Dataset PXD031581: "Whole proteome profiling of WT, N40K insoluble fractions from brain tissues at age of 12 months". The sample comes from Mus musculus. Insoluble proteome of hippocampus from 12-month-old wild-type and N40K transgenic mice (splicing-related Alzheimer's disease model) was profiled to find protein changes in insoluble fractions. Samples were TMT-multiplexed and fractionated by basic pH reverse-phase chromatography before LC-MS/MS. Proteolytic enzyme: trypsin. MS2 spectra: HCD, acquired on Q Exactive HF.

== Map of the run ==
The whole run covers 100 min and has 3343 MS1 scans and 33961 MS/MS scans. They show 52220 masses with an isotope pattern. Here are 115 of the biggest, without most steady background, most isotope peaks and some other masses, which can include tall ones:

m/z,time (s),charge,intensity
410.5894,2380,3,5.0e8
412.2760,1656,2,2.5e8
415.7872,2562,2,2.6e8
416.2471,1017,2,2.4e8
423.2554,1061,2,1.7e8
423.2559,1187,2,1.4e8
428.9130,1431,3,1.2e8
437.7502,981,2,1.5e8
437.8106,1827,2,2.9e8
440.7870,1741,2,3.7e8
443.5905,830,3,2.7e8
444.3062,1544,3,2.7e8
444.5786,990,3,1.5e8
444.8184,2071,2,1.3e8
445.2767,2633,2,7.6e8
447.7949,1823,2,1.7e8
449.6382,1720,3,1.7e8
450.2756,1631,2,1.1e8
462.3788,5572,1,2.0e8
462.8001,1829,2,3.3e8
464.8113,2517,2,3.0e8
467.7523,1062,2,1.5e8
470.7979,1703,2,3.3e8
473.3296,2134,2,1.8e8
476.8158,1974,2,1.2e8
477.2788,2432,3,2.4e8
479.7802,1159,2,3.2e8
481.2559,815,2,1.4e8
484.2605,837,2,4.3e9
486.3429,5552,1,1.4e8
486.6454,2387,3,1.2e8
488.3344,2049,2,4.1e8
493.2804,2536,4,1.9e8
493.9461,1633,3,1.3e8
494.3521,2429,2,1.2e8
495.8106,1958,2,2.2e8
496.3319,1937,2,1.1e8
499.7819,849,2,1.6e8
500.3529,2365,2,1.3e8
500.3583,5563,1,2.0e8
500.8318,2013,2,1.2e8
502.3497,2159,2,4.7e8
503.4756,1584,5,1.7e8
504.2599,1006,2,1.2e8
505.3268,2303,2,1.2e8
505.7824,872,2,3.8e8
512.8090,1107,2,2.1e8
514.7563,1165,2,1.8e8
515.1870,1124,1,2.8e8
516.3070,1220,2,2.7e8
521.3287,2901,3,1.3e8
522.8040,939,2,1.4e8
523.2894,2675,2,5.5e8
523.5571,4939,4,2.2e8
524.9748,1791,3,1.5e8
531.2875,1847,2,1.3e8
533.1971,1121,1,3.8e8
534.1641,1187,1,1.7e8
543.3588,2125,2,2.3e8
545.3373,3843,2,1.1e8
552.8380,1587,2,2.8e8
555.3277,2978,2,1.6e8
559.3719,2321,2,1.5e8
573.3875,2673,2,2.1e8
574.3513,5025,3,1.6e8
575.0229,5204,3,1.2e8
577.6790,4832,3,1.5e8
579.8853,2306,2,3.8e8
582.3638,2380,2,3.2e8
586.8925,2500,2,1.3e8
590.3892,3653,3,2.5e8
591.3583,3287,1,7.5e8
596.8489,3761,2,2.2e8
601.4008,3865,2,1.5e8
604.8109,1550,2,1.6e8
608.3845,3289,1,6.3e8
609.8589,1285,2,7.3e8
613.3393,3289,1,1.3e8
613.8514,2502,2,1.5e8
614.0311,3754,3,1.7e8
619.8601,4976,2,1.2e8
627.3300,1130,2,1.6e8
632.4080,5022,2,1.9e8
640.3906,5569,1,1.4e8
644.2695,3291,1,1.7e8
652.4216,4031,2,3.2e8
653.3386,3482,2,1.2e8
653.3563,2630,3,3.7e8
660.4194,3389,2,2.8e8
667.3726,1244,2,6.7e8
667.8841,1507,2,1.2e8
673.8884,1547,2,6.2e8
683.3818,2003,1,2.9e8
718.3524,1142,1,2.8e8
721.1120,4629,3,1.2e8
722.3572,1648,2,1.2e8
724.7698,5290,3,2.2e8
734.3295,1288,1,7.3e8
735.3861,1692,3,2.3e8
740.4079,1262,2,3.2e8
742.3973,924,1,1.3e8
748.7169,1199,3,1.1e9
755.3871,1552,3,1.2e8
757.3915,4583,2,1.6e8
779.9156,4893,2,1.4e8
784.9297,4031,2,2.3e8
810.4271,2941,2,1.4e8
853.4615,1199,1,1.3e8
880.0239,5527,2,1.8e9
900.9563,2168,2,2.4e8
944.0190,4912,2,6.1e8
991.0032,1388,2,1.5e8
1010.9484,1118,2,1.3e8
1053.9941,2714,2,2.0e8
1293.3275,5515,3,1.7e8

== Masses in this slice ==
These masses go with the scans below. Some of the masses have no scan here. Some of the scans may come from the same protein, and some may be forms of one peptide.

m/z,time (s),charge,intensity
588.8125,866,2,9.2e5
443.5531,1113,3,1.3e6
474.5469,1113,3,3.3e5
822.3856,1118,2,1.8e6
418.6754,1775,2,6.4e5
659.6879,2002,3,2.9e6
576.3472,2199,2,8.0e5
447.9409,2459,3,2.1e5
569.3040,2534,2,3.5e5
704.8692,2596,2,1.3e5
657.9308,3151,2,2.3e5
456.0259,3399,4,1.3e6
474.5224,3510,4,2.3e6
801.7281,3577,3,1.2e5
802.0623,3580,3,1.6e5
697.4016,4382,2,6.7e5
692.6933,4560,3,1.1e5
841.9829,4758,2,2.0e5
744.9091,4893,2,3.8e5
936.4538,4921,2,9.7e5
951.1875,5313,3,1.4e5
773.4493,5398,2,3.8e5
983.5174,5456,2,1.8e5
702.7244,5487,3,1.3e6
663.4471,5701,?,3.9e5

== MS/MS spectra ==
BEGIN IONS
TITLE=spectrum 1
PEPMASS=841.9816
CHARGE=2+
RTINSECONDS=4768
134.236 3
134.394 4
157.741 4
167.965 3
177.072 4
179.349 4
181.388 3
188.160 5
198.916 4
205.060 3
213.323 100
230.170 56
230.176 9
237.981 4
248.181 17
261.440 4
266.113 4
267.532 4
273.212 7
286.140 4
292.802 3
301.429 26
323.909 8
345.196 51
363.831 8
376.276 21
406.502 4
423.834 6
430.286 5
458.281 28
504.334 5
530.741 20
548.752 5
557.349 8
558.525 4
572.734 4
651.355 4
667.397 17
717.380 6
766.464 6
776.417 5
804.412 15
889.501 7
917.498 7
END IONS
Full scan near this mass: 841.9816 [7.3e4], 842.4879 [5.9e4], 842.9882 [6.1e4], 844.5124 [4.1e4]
Proposed peptide: (tmt)-DLVC(cam)SIVYQK(tmt) - very strong, 99%
Source protein: Serine/threonine-protein kinase D3 (Prkd3, Q8K1Y2)
Assigned peaks: 230.17 [tag ion], 345.20 [b_1], 376.28 [y_1], 430.29 [a_2], 458.28 [b_2], 504.33 [y_2], 557.35 [b_3], 667.40 [y_3], 717.38 [b_4], 766.46 [y_4], 776.42 [a_5], 804.41 [b_5], 889.50 [a_6], 917.50 [b_6]

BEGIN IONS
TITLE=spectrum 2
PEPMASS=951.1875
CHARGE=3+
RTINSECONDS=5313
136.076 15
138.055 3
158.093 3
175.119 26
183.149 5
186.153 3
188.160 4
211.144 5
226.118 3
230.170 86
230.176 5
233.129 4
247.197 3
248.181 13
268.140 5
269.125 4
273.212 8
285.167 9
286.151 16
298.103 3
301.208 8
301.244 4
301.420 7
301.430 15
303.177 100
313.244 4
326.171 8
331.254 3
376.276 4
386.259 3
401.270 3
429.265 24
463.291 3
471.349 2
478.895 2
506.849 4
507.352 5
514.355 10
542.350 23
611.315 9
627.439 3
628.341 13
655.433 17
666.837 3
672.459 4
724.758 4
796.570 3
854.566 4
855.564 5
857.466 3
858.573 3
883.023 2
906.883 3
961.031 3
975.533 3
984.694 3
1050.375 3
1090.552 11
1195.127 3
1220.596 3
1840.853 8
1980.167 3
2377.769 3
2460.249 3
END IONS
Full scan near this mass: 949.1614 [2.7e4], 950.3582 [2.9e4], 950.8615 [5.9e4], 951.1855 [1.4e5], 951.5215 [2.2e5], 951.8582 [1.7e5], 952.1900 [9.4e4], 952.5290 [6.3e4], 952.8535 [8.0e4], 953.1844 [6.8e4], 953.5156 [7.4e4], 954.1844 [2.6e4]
Proposed peptide: (tmt)-AQLIK(tmt)PYMTQEGEYLPLDQR - strong, 90%
Source protein: Inward rectifier potassium channel 4 (Kcnj4, P52189)
Assigned peaks: 136.08 [immonium Y], 158.09 [y_1-NH3], 175.12 [y_1], 183.15 [int LP-CO], 211.14 [int LP], 230.17 [tag ion], 273.21 [a_1], 285.17 [y_2-H2O], 286.15 [y_2-NH3], 301.21 [b_1], 303.18 [y_2], 326.17 [int PLD], 401.27 [a_2], 429.27 [b_2], 471.35 [int IK(tmt)], 506.85 [b_5^2], 514.36 [a_3], 542.35 [b_3], 611.32 [y_5-NH3], 627.44 [a_4], 628.34 [y_5], 655.43 [b_4], 1090.55 [y_9]

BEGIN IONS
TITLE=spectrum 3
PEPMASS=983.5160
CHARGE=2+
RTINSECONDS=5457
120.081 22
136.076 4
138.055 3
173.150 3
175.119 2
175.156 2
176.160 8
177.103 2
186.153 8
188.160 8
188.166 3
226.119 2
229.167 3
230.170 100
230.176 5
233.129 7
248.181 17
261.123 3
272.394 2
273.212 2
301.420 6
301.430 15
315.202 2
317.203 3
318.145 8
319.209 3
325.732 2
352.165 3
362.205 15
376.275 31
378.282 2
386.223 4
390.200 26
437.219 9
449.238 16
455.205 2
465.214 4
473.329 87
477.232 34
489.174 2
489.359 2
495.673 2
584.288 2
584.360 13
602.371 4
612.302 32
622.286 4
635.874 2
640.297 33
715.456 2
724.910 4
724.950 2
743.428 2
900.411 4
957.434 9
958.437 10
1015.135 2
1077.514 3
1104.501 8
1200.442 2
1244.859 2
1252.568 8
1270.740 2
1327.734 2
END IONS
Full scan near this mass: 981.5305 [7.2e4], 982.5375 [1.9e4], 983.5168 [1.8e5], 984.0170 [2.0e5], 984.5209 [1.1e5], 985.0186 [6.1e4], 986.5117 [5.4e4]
Proposed peptide: (tmt)-C(cam)SYPYGFFLEPK(tmt) - very strong, 99%
Source protein: Ankyrin repeat and IBR domain-containing protein 1 (Ankib1, Q6ZPS6)
Assigned peaks: 120.08 [immonium F], 136.08 [immonium Y], 230.17 [tag ion], 233.13 [int YP-CO], 261.12 [int YP], 318.15 [int PYG], 352.17 [int GFF], 362.21 [a_1], 376.28 [y_1], 390.20 [b_1], 449.24 [a_2], 465.21 [int PYGF], 473.33 [y_2], 477.23 [b_2], 584.36 [y_3-H2O], 602.37 [y_3], 612.30 [a_3], 622.29 [b_3-H2O], 640.30 [b_3], 715.46 [y_4], 900.41 [b_5], 957.43 [b_6], 958.44 [b_6 isotope], 1104.50 [b_7]

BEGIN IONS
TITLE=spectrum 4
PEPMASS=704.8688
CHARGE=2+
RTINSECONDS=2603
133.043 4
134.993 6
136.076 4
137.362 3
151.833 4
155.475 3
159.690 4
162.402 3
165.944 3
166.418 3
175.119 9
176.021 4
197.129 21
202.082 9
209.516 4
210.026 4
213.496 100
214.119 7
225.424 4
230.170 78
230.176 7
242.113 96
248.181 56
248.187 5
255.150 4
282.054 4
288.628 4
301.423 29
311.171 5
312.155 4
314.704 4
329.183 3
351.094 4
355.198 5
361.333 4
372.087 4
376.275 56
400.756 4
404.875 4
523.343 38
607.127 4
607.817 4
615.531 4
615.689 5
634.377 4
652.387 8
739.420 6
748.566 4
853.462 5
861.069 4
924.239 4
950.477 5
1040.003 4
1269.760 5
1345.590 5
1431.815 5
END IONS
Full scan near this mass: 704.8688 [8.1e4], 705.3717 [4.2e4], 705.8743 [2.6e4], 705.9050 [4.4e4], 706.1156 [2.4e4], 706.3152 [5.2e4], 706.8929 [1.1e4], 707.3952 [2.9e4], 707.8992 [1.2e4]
Proposed peptide: (ac)-AQISNNSEFK(tmt) - very strong, 99%
Source protein: Phosphatidylinositol 4-phosphate 3-kinase C2 domain-containing subunit alpha (Pik3c2a, Q61194)
Assigned peaks: 214.12 [a_2], 230.17 [tag ion], 242.11 [b_2], 311.17 [int QIS-H2O], 329.18 [int QIS], 355.20 [b_3], 376.28 [y_1], 523.34 [y_2], 634.38 [y_3-H2O], 652.39 [y_3], 739.42 [y_4], 853.46 [y_5], 950.48 [y_6-NH3]

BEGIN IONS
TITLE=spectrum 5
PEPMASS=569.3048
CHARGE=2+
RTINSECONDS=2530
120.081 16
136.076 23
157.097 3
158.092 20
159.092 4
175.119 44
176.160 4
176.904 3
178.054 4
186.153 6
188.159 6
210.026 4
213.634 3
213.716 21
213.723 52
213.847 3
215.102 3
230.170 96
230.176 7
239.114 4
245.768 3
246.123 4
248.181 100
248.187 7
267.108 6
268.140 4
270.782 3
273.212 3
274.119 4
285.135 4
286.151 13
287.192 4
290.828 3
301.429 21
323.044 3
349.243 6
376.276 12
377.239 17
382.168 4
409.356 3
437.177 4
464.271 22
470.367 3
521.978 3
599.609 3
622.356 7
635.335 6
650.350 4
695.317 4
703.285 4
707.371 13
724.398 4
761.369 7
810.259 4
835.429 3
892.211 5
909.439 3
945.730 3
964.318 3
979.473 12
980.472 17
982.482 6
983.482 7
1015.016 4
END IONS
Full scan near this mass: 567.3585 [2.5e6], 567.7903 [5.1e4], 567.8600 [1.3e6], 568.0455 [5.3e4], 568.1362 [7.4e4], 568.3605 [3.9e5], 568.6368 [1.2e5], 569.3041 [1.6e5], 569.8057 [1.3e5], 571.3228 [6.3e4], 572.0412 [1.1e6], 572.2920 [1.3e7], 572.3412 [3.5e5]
Proposed peptide: (tmt)-FSWGQQR - strong, 95%
Source protein: Ubiquitin carboxyl-terminal hydrolase 20 (Usp20, Q8C6M1)
Assigned peaks: 120.08 [immonium F], 158.09 [y_1-NH3], 159.09 [immonium W], 175.12 [y_1], 230.17 [tag ion], 286.15 [y_2-NH3], 349.24 [a_1], 377.24 [b_1], 464.27 [b_2], 622.36 [a_3], 650.35 [b_3], 707.37 [b_4], 761.37 [y_6], 835.43 [b_5]

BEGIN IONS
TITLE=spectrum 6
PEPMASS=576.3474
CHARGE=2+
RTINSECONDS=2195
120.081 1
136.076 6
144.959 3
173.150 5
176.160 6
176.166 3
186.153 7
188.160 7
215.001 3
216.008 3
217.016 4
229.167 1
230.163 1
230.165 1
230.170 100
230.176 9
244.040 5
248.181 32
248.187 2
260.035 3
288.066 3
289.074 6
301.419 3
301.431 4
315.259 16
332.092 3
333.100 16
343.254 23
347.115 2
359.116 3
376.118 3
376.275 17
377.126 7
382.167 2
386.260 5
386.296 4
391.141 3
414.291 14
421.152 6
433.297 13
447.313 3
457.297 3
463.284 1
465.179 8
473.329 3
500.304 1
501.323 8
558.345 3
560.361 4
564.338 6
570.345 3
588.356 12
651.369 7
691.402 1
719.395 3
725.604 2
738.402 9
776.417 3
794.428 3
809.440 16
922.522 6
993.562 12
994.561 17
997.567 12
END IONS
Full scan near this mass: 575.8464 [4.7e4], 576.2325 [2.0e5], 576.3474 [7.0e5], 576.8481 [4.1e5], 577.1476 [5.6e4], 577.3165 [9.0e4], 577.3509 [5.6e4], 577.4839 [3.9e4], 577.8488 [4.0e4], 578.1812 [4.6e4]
Proposed peptide: (tmt)-LASSMGK(tmt) - very strong, 99%
Source protein: DENN domain-containing protein 4B (Dennd4b, Q3U1Y4)
Assigned peaks: 230.17 [tag ion], 315.26 [a_1], 343.25 [b_1], 376.28 [y_1], 386.30 [a_2], 414.29 [b_2], 433.30 [y_2], 473.33 [a_3], 501.32 [b_3], 560.36 [a_4], 564.34 [y_3], 570.35 [b_4-H2O], 588.36 [b_4], 651.37 [y_4], 691.40 [a_5], 719.40 [b_5], 738.40 [y_5], 776.42 [b_6], 809.44 [y_6]

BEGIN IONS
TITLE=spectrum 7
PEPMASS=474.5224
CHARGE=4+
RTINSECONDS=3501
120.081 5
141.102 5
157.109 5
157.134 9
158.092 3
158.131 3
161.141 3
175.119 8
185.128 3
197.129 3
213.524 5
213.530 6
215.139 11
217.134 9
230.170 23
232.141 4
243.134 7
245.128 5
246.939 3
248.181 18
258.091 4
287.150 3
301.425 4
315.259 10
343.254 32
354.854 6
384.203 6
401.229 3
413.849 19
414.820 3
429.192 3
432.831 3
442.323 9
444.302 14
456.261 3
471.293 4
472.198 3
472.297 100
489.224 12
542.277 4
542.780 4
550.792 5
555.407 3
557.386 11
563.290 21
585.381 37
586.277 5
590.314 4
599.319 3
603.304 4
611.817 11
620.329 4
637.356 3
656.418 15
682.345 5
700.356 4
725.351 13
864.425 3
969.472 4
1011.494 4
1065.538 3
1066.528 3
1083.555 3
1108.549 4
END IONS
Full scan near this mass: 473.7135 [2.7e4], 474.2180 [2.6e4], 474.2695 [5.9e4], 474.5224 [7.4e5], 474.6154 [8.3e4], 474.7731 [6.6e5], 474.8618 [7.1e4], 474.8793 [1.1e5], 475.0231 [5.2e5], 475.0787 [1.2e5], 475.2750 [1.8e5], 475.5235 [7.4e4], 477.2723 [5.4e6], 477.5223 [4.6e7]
Proposed peptide: (tmt)-LEIAPPFRPRPC(cam)GR - very strong, 99%
Source protein: Protein kinase C gamma type (Prkcg, P63318)
Assigned peaks: 120.08 [immonium F], 157.11 [y_1-H2O], 157.13 [int IA-CO], 158.09 [y_1-NH3], 175.12 [y_1], 185.13 [int IA], 215.14 [int EI-CO], 217.13 [int PF-CO], 230.17 [tag ion], 232.14 [y_2], 243.13 [int EI], 245.13 [int PF], 258.09 [int PC(cam)], 315.26 [a_1], 343.25 [b_1], 401.23 [int PFR], 444.30 [a_2], 472.20 [y_4-NH3], 472.30 [b_2], 489.22 [y_4], 557.39 [a_3], 563.29 [y_9-NH3^2], 585.38 [b_3], 611.82 [y_10-NH3^2], 620.33 [y_10^2], 656.42 [b_4], 725.35 [y_6-NH3]

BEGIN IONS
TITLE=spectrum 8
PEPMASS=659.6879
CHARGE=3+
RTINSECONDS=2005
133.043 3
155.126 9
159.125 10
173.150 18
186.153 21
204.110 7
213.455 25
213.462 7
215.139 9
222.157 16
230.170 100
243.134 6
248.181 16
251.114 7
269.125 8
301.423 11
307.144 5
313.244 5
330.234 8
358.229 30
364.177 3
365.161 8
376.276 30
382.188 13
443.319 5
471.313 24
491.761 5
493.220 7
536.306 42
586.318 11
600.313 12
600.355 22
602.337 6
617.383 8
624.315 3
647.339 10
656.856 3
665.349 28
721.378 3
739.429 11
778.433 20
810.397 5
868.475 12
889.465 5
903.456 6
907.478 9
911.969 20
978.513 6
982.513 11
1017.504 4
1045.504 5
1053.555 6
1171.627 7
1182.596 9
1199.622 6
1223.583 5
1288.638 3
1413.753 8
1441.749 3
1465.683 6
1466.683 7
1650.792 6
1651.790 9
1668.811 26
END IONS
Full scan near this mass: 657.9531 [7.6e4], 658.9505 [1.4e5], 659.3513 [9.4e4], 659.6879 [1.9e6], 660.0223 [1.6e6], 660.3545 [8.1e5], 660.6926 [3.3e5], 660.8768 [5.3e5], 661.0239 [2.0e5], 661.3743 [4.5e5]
Proposed peptide: (tmt)-QLERENAELEC(cam)K(tmt) - very strong, 99%
Source protein: Keratin, type I cuticular Ha3-II (Krt33b, Q61897) (or a close relative), a common contaminant
Assigned peaks: 133.04 [immonium C(cam)], 215.14 [int LE-CO], 230.17 [tag ion], 243.13 [int LE], 330.23 [a_1], 358.23 [b_1], 376.28 [y_1], 443.32 [a_2], 471.31 [b_2], 491.76 [b_6-NH3^2], 536.31 [y_2], 600.31 [b_8^2], 600.36 [b_3], 647.34 [y_3-H2O], 656.86 [b_9^2], 665.35 [y_3], 721.38 [b_10^2], 739.43 [b_4-NH3], 778.43 [y_4], 868.48 [b_5-NH3], 889.47 [y_5-H2O], 907.48 [y_5], 978.51 [y_6], 982.51 [b_6-NH3], 1053.56 [b_7-NH3], 1171.63 [a_8], 1182.60 [b_8-NH3], 1199.62 [b_8], 1413.75 [a_10], 1441.75 [b_10]

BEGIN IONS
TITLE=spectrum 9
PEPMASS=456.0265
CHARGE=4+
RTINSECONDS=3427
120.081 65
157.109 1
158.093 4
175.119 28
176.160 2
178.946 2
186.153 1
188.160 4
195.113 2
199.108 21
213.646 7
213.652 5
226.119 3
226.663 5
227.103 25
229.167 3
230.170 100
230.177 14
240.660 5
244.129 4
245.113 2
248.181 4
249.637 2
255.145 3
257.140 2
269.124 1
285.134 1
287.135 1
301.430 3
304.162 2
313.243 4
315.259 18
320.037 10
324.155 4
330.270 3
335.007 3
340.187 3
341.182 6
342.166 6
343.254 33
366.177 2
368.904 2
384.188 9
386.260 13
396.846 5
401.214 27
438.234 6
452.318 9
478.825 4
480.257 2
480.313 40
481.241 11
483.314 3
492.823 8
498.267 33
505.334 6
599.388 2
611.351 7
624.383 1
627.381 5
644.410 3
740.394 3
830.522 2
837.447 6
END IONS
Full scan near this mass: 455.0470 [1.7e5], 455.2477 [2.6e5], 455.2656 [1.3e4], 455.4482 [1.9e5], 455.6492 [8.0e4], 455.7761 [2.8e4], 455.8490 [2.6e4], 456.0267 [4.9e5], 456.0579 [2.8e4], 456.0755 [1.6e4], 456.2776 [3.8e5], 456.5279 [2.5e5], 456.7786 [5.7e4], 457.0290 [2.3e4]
Proposed peptide: (tmt)-IHFK(tmt)PELPPER - very strong, 99%
Source protein: Amine oxidase [flavin-containing] A (Maoa, Q64133)
Assigned peaks: 120.08 [immonium F], 157.11 [y_1-H2O], 158.09 [y_1-NH3], 175.12 [y_1], 195.11 [int PP], 199.11 [int PE-CO], 227.10 [int PE], 230.17 [tag ion], 240.66 [b_2^2], 249.64 [y_4^2], 257.14 [int HF-CO], 285.13 [int HF], 287.14 [y_2-NH3], 304.16 [y_2], 315.26 [a_1], 324.16 [int PPE], 340.19 [int PEL], 343.25 [b_1], 384.19 [y_3-NH3], 401.21 [y_3], 452.32 [a_2], 480.26 [y_4-H2O], 480.31 [b_2], 481.24 [y_4-NH3], 492.82 [b_4^2], 498.27 [y_4], 505.33 [int FK(tmt)], 599.39 [a_3], 611.35 [y_5], 627.38 [b_3], 740.39 [y_6], 837.45 [y_7]

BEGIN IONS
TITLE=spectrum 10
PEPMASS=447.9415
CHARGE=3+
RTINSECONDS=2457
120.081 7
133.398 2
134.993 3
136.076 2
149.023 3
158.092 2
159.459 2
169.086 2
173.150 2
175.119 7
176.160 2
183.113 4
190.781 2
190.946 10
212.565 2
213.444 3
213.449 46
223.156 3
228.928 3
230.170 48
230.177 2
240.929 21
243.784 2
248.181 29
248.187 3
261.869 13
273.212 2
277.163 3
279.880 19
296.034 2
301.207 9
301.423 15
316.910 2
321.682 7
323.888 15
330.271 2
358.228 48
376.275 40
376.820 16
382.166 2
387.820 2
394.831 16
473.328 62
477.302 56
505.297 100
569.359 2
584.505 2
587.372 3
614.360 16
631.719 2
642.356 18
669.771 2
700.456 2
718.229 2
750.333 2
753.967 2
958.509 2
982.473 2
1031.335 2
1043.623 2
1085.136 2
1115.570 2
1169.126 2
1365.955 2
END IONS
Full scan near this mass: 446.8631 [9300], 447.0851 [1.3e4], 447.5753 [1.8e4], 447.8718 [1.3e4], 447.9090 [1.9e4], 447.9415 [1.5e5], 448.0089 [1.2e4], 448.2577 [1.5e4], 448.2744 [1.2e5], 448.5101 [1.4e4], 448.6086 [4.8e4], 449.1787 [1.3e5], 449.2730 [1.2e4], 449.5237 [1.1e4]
Proposed peptide: (tmt)-AGFHLNPK(tmt) - very strong, 99%
Source protein: Granule associated Rac and RHOG effector 1 (Garre1, Q8C5X1)
Assigned peaks: 120.08 [immonium F], 230.17 [tag ion], 273.21 [a_1], 301.21 [b_1], 321.68 [b_4^2], 358.23 [b_2], 376.28 [y_1], 473.33 [y_2], 477.30 [a_3], 505.30 [b_3], 569.36 [y_3-H2O], 587.37 [y_3], 614.36 [a_4], 642.36 [b_4], 700.46 [y_4]

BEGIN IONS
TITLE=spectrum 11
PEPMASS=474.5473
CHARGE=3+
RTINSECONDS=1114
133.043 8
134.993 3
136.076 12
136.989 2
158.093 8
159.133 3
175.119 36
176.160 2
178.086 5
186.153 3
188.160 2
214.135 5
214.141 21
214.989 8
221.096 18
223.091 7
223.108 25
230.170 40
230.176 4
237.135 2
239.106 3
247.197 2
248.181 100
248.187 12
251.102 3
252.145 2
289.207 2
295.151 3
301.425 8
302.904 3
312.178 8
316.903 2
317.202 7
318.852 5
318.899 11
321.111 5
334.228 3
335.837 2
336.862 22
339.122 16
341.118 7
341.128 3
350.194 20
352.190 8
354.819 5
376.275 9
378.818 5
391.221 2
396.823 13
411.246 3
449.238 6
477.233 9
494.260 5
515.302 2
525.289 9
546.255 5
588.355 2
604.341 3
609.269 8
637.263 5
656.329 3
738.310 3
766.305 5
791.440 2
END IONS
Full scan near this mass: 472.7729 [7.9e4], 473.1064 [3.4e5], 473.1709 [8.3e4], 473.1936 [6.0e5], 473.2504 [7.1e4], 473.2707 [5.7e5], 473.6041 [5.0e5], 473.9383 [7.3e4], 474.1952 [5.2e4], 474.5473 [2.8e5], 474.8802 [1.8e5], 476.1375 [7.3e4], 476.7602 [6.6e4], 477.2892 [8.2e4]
Proposed peptide: (tmt)-SC(cam)C(cam)EMNVHR - very strong, 99%
Source protein: Protein kinase C gamma type (Prkcg, P63318)
Assigned peaks: 133.04 [immonium C(cam)], 158.09 [y_1-NH3], 175.12 [y_1], 230.17 [tag ion], 289.21 [a_1], 295.15 [y_2-NH3], 312.18 [y_2], 317.20 [b_1], 411.25 [y_3], 449.24 [a_2], 477.23 [b_2], 525.29 [y_4], 609.27 [a_3], 637.26 [b_3], 656.33 [y_5], 738.31 [a_4], 766.31 [b_4]

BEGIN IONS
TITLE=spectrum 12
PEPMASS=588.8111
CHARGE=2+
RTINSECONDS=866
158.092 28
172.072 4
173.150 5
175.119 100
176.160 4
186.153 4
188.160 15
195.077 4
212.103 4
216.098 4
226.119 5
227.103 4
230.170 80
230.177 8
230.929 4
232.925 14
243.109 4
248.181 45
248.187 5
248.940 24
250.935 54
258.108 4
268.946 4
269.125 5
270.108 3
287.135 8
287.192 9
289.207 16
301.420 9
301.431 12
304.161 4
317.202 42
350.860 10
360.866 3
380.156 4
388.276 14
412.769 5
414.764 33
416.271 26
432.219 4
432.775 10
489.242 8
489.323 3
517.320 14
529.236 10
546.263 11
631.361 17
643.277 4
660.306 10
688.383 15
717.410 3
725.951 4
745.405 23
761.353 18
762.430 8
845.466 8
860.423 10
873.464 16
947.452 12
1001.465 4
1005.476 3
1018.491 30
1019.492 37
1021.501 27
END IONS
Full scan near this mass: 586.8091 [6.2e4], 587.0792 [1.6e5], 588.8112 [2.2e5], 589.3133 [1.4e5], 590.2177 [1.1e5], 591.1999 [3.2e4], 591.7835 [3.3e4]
Proposed peptide: (tmt)-SVTNGGQER - very strong, 99%
Source protein: Amine oxidase [flavin-containing] A (Maoa, Q64133)
Assigned peaks: 158.09 [y_1-NH3], 172.07 [int NG], 175.12 [y_1], 216.10 [int TN], 230.17 [tag ion], 243.11 [int GGQ], 258.11 [int QE], 287.14 [y_2-NH3], 289.21 [a_1], 304.16 [y_2], 317.20 [b_1], 388.28 [a_2], 416.27 [b_2], 432.22 [y_3], 489.24 [y_4], 489.32 [a_3], 517.32 [b_3], 529.24 [y_5-NH3], 546.26 [y_5], 631.36 [b_4], 643.28 [y_6-NH3], 660.31 [y_6], 688.38 [b_5], 717.41 [a_6], 745.41 [b_6], 761.35 [y_7], 845.47 [a_7], 860.42 [y_8], 873.46 [b_7]

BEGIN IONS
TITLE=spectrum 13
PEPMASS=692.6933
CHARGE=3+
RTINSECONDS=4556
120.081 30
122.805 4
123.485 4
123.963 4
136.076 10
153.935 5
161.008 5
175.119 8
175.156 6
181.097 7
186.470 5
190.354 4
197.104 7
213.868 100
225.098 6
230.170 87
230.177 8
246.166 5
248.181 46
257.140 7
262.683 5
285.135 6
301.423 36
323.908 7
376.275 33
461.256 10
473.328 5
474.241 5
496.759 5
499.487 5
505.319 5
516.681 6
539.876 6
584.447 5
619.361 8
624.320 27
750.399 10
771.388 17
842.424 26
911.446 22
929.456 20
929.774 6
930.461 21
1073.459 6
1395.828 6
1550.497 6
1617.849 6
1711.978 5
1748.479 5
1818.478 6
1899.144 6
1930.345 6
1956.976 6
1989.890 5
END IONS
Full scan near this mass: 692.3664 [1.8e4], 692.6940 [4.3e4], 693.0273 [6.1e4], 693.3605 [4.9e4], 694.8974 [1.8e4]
Proposed peptide: (tmt)-SGSYFASHFIMGGEK(tmt) - very strong, 99%
Source protein: E3 ubiquitin ligase Rnf157 (Rnf157, Q3TEL6)
Assigned peaks: 120.08 [immonium F], 136.08 [immonium Y], 230.17 [tag ion], 376.28 [y_1], 461.26 [b_3], 505.32 [y_2], 619.36 [y_4], 624.32 [b_4], 750.40 [y_5], 771.39 [b_5], 842.42 [b_6], 911.45 [b_7-H2O], 929.46 [b_7], 930.46 [b_7 isotope]

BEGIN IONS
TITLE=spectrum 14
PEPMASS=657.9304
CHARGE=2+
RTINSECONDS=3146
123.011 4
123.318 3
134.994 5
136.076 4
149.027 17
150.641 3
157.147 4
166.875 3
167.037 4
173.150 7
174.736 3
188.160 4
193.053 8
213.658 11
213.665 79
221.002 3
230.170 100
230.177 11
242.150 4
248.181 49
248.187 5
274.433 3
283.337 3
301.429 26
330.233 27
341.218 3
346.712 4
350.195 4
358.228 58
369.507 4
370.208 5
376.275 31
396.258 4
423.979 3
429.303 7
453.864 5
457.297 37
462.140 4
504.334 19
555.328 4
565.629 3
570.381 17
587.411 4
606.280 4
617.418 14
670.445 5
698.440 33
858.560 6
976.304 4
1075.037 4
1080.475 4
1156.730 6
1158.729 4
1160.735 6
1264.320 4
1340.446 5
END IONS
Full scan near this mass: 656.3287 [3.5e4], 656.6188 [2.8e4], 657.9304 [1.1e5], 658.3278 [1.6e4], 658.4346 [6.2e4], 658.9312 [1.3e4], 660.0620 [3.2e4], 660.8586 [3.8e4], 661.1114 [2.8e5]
Proposed peptide: (tmt)-QVLQIQK(tmt) - very strong, 98%
Source protein: GTP-binding protein 8 (Gtpbp8, Q9CY28)
Assigned peaks: 230.17 [tag ion], 330.23 [a_1], 341.22 [int VLQ], 358.23 [b_1], 370.21 [int QIQ], 376.28 [y_1], 429.30 [a_2], 457.30 [b_2], 504.33 [y_2], 570.38 [b_3], 617.42 [y_3], 670.45 [a_4], 698.44 [b_4], 858.56 [y_5]

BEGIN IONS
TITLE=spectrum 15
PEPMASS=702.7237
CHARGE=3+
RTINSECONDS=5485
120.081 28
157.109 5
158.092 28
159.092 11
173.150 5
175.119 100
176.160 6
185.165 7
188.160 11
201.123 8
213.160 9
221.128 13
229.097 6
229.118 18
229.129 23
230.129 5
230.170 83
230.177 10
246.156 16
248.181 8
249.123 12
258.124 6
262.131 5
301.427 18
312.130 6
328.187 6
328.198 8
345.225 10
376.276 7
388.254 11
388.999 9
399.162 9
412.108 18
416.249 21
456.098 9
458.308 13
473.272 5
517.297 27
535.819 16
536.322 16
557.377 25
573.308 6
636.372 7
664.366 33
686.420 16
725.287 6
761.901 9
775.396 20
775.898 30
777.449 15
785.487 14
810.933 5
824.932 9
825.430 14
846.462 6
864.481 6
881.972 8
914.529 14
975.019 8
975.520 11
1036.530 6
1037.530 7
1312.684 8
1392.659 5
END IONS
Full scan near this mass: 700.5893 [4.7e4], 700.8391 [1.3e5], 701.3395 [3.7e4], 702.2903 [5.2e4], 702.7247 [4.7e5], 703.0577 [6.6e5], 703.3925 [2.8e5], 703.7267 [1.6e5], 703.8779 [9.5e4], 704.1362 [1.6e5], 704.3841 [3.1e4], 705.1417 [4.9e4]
Proposed peptide: (tmt)-WTFLSGDREVEVLVAR - very strong, 99%
Source protein: Brevican core protein (Bcan, Q61361)
Assigned peaks: 120.08 [immonium F], 157.11 [y_1-H2O], 158.09 [y_1-NH3], 159.09 [immonium W], 175.12 [y_1], 185.17 [int VL-CO], 201.12 [int LS], 213.16 [int VL], 221.13 [int TF-CO], 229.12 [int EV], 229.13 [y_2-NH3], 230.17 [tag ion], 246.16 [y_2], 249.12 [int TF], 328.19 [int VEV], 328.20 [y_3-NH3], 345.23 [y_3], 388.25 [a_1], 416.25 [b_1], 458.31 [y_4], 517.30 [b_2], 535.82 [y_9^2], 536.32 [y_9^2 isotope], 557.38 [y_5], 636.37 [a_3], 664.37 [b_3], 686.42 [y_6], 775.40 [b_11^2], 775.90 [b_11^2 isotope], 777.45 [b_4], 785.49 [y_7], 824.93 [b_12^2], 825.43 [b_12^2 isotope], 864.48 [b_5], 914.53 [y_8], 1036.53 [b_7], 1037.53 [b_7 isotope], 1312.68 [y_12-NH3]

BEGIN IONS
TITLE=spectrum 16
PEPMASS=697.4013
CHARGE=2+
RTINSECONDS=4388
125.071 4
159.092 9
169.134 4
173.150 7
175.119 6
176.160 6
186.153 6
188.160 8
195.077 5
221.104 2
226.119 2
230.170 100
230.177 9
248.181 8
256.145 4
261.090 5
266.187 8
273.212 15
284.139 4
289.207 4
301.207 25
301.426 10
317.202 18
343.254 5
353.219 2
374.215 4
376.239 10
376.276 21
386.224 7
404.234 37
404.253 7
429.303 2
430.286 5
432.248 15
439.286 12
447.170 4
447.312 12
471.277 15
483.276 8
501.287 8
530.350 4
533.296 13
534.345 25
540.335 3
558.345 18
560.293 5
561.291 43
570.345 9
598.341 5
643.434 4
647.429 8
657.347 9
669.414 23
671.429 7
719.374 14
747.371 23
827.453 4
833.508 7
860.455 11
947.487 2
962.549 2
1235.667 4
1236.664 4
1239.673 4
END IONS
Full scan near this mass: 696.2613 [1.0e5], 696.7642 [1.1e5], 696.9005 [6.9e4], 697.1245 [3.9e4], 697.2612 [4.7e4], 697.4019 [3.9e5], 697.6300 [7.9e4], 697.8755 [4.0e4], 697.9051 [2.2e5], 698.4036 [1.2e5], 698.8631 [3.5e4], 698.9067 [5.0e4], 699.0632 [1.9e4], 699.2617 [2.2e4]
Proposed peptide: (tmt)-AMEWISAK(tmt) - very strong, 99%
Source protein: ATP-dependent 6-phosphofructokinase, platelet type (Pfkp, Q9WUA3)
Assigned peaks: 159.09 [immonium W], 230.17 [tag ion], 273.21 [a_1], 301.21 [b_1], 376.28 [y_1], 404.25 [a_2], 429.30 [y_2-H2O], 430.29 [y_2-NH3], 432.25 [b_2], 447.17 [int MEW], 447.31 [y_2], 533.30 [a_3], 534.35 [y_3], 561.29 [b_3], 647.43 [y_4], 719.37 [a_4], 747.37 [b_4], 833.51 [y_5], 860.46 [b_5], 947.49 [b_6], 962.55 [y_6]

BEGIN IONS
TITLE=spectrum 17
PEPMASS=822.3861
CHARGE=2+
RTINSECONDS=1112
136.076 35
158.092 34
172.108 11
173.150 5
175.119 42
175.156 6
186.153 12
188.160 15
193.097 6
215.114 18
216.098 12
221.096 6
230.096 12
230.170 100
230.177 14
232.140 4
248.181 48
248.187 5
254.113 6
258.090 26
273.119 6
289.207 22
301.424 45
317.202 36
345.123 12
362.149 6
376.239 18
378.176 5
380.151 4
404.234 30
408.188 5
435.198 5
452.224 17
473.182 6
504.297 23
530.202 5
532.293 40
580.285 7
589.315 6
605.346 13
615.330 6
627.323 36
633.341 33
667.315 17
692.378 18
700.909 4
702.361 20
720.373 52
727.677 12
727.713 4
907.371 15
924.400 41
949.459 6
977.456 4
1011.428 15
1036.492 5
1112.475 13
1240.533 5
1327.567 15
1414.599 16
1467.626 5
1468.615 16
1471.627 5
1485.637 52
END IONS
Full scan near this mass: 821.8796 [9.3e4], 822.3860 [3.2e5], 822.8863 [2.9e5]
Proposed peptide: (tmt)-SSQTSPC(cam)SQGYGR - very strong, 99%
Source protein: APC membrane recruitment protein 3 (Amer3, Q6NS69)
Assigned peaks: 136.08 [immonium Y], 158.09 [y_1-NH3], 175.12 [y_1], 215.11 [y_2-NH3], 216.10 [int SQ], 230.10 [int PC(cam)-CO], 230.17 [tag ion], 232.14 [y_2], 258.09 [int PC(cam)], 273.12 [int SQG], 289.21 [a_1], 317.20 [b_1], 345.12 [int SPC(cam)], 376.24 [a_2], 378.18 [y_3-NH3], 404.23 [b_2], 435.20 [y_4-NH3], 452.22 [y_4], 473.18 [int PC(cam)SQ], 504.30 [a_3], 530.20 [int PC(cam)SQG], 532.29 [b_3], 580.29 [y_5], 605.35 [a_4], 615.33 [b_4-H2O], 633.34 [b_4], 667.32 [y_6], 692.38 [a_5], 702.36 [b_5-H2O], 720.37 [b_5], 907.37 [y_8-NH3], 924.40 [y_8], 949.46 [a_7], 977.46 [b_7], 1011.43 [y_9], 1112.48 [y_10], 1240.53 [y_11], 1327.57 [y_12]

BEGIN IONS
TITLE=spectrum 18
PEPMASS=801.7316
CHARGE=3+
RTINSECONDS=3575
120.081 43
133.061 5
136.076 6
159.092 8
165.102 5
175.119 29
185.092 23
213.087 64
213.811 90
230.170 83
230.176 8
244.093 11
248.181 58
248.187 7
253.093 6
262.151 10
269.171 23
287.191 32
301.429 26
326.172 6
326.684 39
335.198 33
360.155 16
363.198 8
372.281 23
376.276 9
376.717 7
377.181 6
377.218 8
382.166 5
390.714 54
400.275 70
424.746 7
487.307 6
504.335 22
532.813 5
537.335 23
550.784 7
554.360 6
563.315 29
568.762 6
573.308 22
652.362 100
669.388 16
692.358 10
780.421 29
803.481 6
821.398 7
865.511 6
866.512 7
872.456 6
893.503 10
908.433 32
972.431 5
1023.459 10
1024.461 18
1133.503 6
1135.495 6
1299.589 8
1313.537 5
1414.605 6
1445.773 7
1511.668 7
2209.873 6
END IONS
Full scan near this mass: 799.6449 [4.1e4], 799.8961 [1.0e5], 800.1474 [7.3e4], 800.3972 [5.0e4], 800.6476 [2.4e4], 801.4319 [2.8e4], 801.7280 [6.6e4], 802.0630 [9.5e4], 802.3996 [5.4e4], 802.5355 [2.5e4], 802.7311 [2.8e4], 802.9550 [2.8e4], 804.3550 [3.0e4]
Proposed peptide: (tmt)-GIHDQLPDFQDSEETVTSR - strong, 90%
Source protein: Cytoplasmic polyadenylation element-binding protein 1 (Cpeb1, P70166)
Assigned peaks: 120.08 [immonium F], 175.12 [y_1], 185.09 [int PD-CO], 213.09 [int PD], 230.17 [tag ion], 244.09 [int DQ], 253.09 [int HD], 262.15 [y_2], 269.17 [b_3^2], 287.19 [b_1], 326.17 [int LPD], 326.68 [b_4^2], 360.16 [int PDF], 363.20 [y_3], 372.28 [a_2], 390.71 [b_5^2], 400.28 [b_2], 537.34 [b_3], 563.32 [y_5], 652.36 [b_4], 692.36 [y_6], 780.42 [b_5], 821.40 [y_7], 865.51 [a_6], 866.51 [a_6 isotope], 893.50 [b_6], 908.43 [y_8], 1023.46 [y_9], 1133.50 [y_10-H2O]

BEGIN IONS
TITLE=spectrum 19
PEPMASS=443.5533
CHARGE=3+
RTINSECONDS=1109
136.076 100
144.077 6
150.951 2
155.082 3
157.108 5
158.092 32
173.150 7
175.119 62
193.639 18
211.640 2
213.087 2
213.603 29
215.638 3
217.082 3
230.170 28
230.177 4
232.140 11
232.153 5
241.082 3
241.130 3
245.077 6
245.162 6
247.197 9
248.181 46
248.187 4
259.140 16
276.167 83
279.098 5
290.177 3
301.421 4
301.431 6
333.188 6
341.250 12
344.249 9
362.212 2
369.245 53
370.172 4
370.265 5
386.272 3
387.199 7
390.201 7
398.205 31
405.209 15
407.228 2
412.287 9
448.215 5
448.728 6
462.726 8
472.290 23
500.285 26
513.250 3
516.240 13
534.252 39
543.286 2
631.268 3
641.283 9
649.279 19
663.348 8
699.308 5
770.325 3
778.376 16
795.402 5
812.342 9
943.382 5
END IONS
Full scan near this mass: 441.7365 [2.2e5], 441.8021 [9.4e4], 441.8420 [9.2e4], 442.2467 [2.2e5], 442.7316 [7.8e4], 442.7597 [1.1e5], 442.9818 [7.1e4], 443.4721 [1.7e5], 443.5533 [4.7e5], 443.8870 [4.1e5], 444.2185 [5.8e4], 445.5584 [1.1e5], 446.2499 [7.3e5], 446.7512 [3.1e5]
Proposed peptide: (tmt)-RMYDEETR - very strong, 99%
Source protein: Keratin, type II cuticular Hb6 (Krt86, P97861) (or a close relative), a common contaminant
Assigned peaks: 136.08 [immonium Y], 157.11 [y_1-H2O], 158.09 [y_1-NH3], 175.12 [y_1], 193.64 [b_1^2], 217.08 [int DE-CO], 230.17 [tag ion], 245.08 [int DE], 259.14 [y_2-NH3], 276.17 [y_2], 279.10 [int YD], 386.27 [b_1], 387.20 [y_3-H2O], 398.21 [b_4^2], 405.21 [y_3], 462.73 [b_5^2], 500.29 [b_2-NH3], 516.24 [y_4-H2O], 534.25 [y_4], 631.27 [y_5-H2O], 649.28 [y_5], 663.35 [b_3-NH3], 778.38 [b_4-NH3], 795.40 [b_4], 812.34 [y_6], 943.38 [y_7]

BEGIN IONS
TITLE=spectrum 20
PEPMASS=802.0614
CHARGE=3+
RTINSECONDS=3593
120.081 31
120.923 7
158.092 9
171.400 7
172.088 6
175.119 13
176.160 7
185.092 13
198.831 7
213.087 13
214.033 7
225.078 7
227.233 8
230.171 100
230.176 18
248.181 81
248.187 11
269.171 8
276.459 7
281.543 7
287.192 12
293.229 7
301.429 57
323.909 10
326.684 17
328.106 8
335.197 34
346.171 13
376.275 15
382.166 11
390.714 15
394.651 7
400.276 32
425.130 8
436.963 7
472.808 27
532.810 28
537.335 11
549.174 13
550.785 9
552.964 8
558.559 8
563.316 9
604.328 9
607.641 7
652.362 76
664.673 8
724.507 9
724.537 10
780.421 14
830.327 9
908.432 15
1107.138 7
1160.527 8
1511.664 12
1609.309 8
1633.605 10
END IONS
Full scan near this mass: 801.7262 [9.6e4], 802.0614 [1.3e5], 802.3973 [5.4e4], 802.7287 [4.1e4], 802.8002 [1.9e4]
Proposed peptide: (tmt)-GIHDQLPDFQDSEETVTSR with an M+1 precursor - strong, 90%
Source protein: Cytoplasmic polyadenylation element-binding protein 1 (Cpeb1, P70166)
Assigned peaks: 120.08 [immonium F], 158.09 [y_1-NH3], 175.12 [y_1], 230.17 [tag ion], 269.17 [b_3^2], 287.19 [b_1], 326.68 [b_4^2], 346.17 [y_3-NH3], 390.71 [b_5^2], 400.28 [b_2], 537.34 [b_3], 563.32 [y_5], 652.36 [b_4], 780.42 [b_5], 908.43 [y_8]

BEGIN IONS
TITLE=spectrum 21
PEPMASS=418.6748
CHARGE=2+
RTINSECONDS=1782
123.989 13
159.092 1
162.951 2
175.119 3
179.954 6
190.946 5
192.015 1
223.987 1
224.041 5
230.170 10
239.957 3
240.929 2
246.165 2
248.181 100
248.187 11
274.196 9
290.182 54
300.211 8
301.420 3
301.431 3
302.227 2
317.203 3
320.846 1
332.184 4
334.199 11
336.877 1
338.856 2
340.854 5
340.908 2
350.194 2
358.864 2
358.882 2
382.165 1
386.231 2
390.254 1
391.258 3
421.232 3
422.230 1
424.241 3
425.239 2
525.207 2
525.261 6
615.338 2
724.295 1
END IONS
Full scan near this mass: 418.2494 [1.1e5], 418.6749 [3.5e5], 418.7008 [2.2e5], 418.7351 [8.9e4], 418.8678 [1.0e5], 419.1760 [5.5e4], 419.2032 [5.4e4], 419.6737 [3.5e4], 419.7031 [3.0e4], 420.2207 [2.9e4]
Proposed peptide: unknown

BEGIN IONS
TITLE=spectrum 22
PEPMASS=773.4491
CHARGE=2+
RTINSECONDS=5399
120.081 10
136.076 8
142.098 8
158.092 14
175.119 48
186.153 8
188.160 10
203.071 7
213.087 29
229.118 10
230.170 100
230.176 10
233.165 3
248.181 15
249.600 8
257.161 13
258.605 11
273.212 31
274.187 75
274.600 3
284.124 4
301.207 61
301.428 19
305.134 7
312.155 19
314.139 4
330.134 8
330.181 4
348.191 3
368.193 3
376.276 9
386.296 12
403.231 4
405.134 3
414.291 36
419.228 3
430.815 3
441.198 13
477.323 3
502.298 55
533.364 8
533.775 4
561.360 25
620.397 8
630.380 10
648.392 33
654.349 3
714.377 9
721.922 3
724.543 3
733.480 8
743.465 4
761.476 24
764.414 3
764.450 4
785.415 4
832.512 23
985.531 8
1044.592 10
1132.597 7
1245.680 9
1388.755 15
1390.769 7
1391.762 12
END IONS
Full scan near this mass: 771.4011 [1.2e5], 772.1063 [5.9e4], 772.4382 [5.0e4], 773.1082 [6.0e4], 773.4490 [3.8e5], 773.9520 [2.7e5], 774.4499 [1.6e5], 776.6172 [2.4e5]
Proposed peptide: (tmt)-ALFSLAPDVEVR - very strong, 99%
Source protein: GTP-binding protein 8 (Gtpbp8, Q9CY28)
Assigned peaks: 120.08 [immonium F], 158.09 [y_1-NH3], 175.12 [y_1], 213.09 [int PD], 229.12 [int VE], 230.17 [tag ion], 257.16 [y_2-NH3], 273.21 [a_1], 274.19 [y_2], 284.12 [int APD], 301.21 [b_1], 312.16 [int PDV], 330.18 [int LFS-H2O], 348.19 [int LFS], 386.30 [a_2], 403.23 [y_3], 414.29 [b_2], 419.23 [int FSLA], 441.20 [int PDVE], 502.30 [y_4], 533.36 [a_3], 561.36 [b_3], 620.40 [a_4], 630.38 [b_4-H2O], 648.39 [b_4], 714.38 [y_6], 733.48 [a_5], 743.47 [b_5-H2O], 761.48 [b_5], 785.42 [y_7], 832.51 [b_6], 985.53 [y_9], 1044.59 [b_8], 1132.60 [y_10], 1245.68 [y_11]

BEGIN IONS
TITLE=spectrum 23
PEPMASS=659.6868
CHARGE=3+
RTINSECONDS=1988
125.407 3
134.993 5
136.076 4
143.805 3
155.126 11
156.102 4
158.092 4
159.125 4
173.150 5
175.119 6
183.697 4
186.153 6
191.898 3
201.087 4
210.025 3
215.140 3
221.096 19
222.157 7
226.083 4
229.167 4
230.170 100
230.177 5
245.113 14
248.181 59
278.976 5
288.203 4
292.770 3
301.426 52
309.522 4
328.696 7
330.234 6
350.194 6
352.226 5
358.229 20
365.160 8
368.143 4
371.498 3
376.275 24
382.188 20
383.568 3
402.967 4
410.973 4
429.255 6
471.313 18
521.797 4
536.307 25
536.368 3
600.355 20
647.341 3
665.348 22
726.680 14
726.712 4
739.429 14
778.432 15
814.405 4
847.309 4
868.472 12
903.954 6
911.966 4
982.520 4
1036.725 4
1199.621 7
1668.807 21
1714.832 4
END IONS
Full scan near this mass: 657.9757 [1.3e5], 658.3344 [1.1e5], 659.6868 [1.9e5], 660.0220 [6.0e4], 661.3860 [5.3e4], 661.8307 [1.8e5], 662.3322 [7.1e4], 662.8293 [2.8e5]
Same precursor as scan 8 and at about the same time. Recurring here: that scan's b_1, b_2, b_3, b_8, y_1, y_2, y_3 and y_4.
Proposed peptide: (tmt)-QLERENAELEC(cam)K(tmt) - very strong, 99%
Source protein: Keratin, type I cuticular Ha3-II (Krt33b, Q61897) (or a close relative), a common contaminant
Assigned peaks: 230.17 [tag ion], 330.23 [a_1], 358.23 [b_1], 376.28 [y_1], 471.31 [b_2], 536.31 [y_2], 600.36 [b_3], 647.34 [y_3-H2O], 665.35 [y_3], 739.43 [b_4-NH3], 778.43 [y_4], 868.47 [b_5-NH3], 982.52 [b_6-NH3], 1199.62 [b_8]

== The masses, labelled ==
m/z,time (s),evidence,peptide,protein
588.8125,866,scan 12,(tmt)-SVTNGGQER,Maoa
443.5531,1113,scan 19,(tmt)-RMYDEETR,"Krt86 (or a close relative), a contaminant"
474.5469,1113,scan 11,(tmt)-SC(cam)C(cam)EMNVHR,Prkcg
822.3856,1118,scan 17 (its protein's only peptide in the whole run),(tmt)-SSQTSPC(cam)SQGYGR,Amer3 (rests on one peptide)
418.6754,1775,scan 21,unknown,-
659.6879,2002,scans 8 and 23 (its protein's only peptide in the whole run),(tmt)-QLERENAELEC(cam)K(tmt),"Krt33b (or a close relative), a contaminant (rests on one peptide)"
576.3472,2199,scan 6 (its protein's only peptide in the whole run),(tmt)-LASSMGK(tmt),Dennd4b (rests on one peptide)
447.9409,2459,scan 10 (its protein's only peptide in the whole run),(tmt)-AGFHLNPK(tmt),Garre1 (rests on one peptide)
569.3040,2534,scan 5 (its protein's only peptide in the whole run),(tmt)-FSWGQQR,Usp20 (rests on one peptide)
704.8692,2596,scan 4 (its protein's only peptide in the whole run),(ac)-AQISNNSEFK(tmt),Pik3c2a (rests on one peptide)
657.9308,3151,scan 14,(tmt)-QVLQIQK(tmt),Gtpbp8
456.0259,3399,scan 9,(tmt)-IHFK(tmt)PELPPER,Maoa
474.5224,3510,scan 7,(tmt)-LEIAPPFRPRPC(cam)GR,Prkcg
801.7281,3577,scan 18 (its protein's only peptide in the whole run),(tmt)-GIHDQLPDFQDSEETVTSR,Cpeb1 (rests on one peptide)
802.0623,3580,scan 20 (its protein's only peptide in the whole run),(tmt)-GIHDQLPDFQDSEETVTSR with an M+1 precursor,Cpeb1 (rests on one peptide)
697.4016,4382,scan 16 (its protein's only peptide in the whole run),(tmt)-AMEWISAK(tmt),Pfkp (rests on one peptide)
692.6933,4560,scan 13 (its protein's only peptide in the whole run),(tmt)-SGSYFASHFIMGGEK(tmt),Rnf157 (rests on one peptide)
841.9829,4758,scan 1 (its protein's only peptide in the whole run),(tmt)-DLVC(cam)SIVYQK(tmt),Prkd3 (rests on one peptide)
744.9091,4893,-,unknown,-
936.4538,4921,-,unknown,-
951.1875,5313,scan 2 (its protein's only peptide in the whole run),(tmt)-AQLIK(tmt)PYMTQEGEYLPLDQR,Kcnj4 (rests on one peptide)
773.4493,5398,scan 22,(tmt)-ALFSLAPDVEVR,Gtpbp8
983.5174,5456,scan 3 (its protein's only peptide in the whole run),(tmt)-C(cam)SYPYGFFLEPK(tmt),Ankib1 (rests on one peptide)
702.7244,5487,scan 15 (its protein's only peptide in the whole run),(tmt)-WTFLSGDREVEVLVAR,Bcan (rests on one peptide)
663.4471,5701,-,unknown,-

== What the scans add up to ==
- Scans 7 and 11: 2 peptides of Protein kinase C gamma type (Prkcg, P63318). These scans cover residues 132-140 and 625-638 of its 697 residues.
- Scans 9 and 12: 2 peptides of Amine oxidase [flavin-containing] A (Maoa, Q64133). These scans cover residues 209-217 and 281-291 of its 526 residues.
- Scans 14 and 22: 2 peptides of GTP-binding protein 8 (Gtpbp8, Q9CY28). These scans cover residues 130-141 and 240-246 of its 285 residues.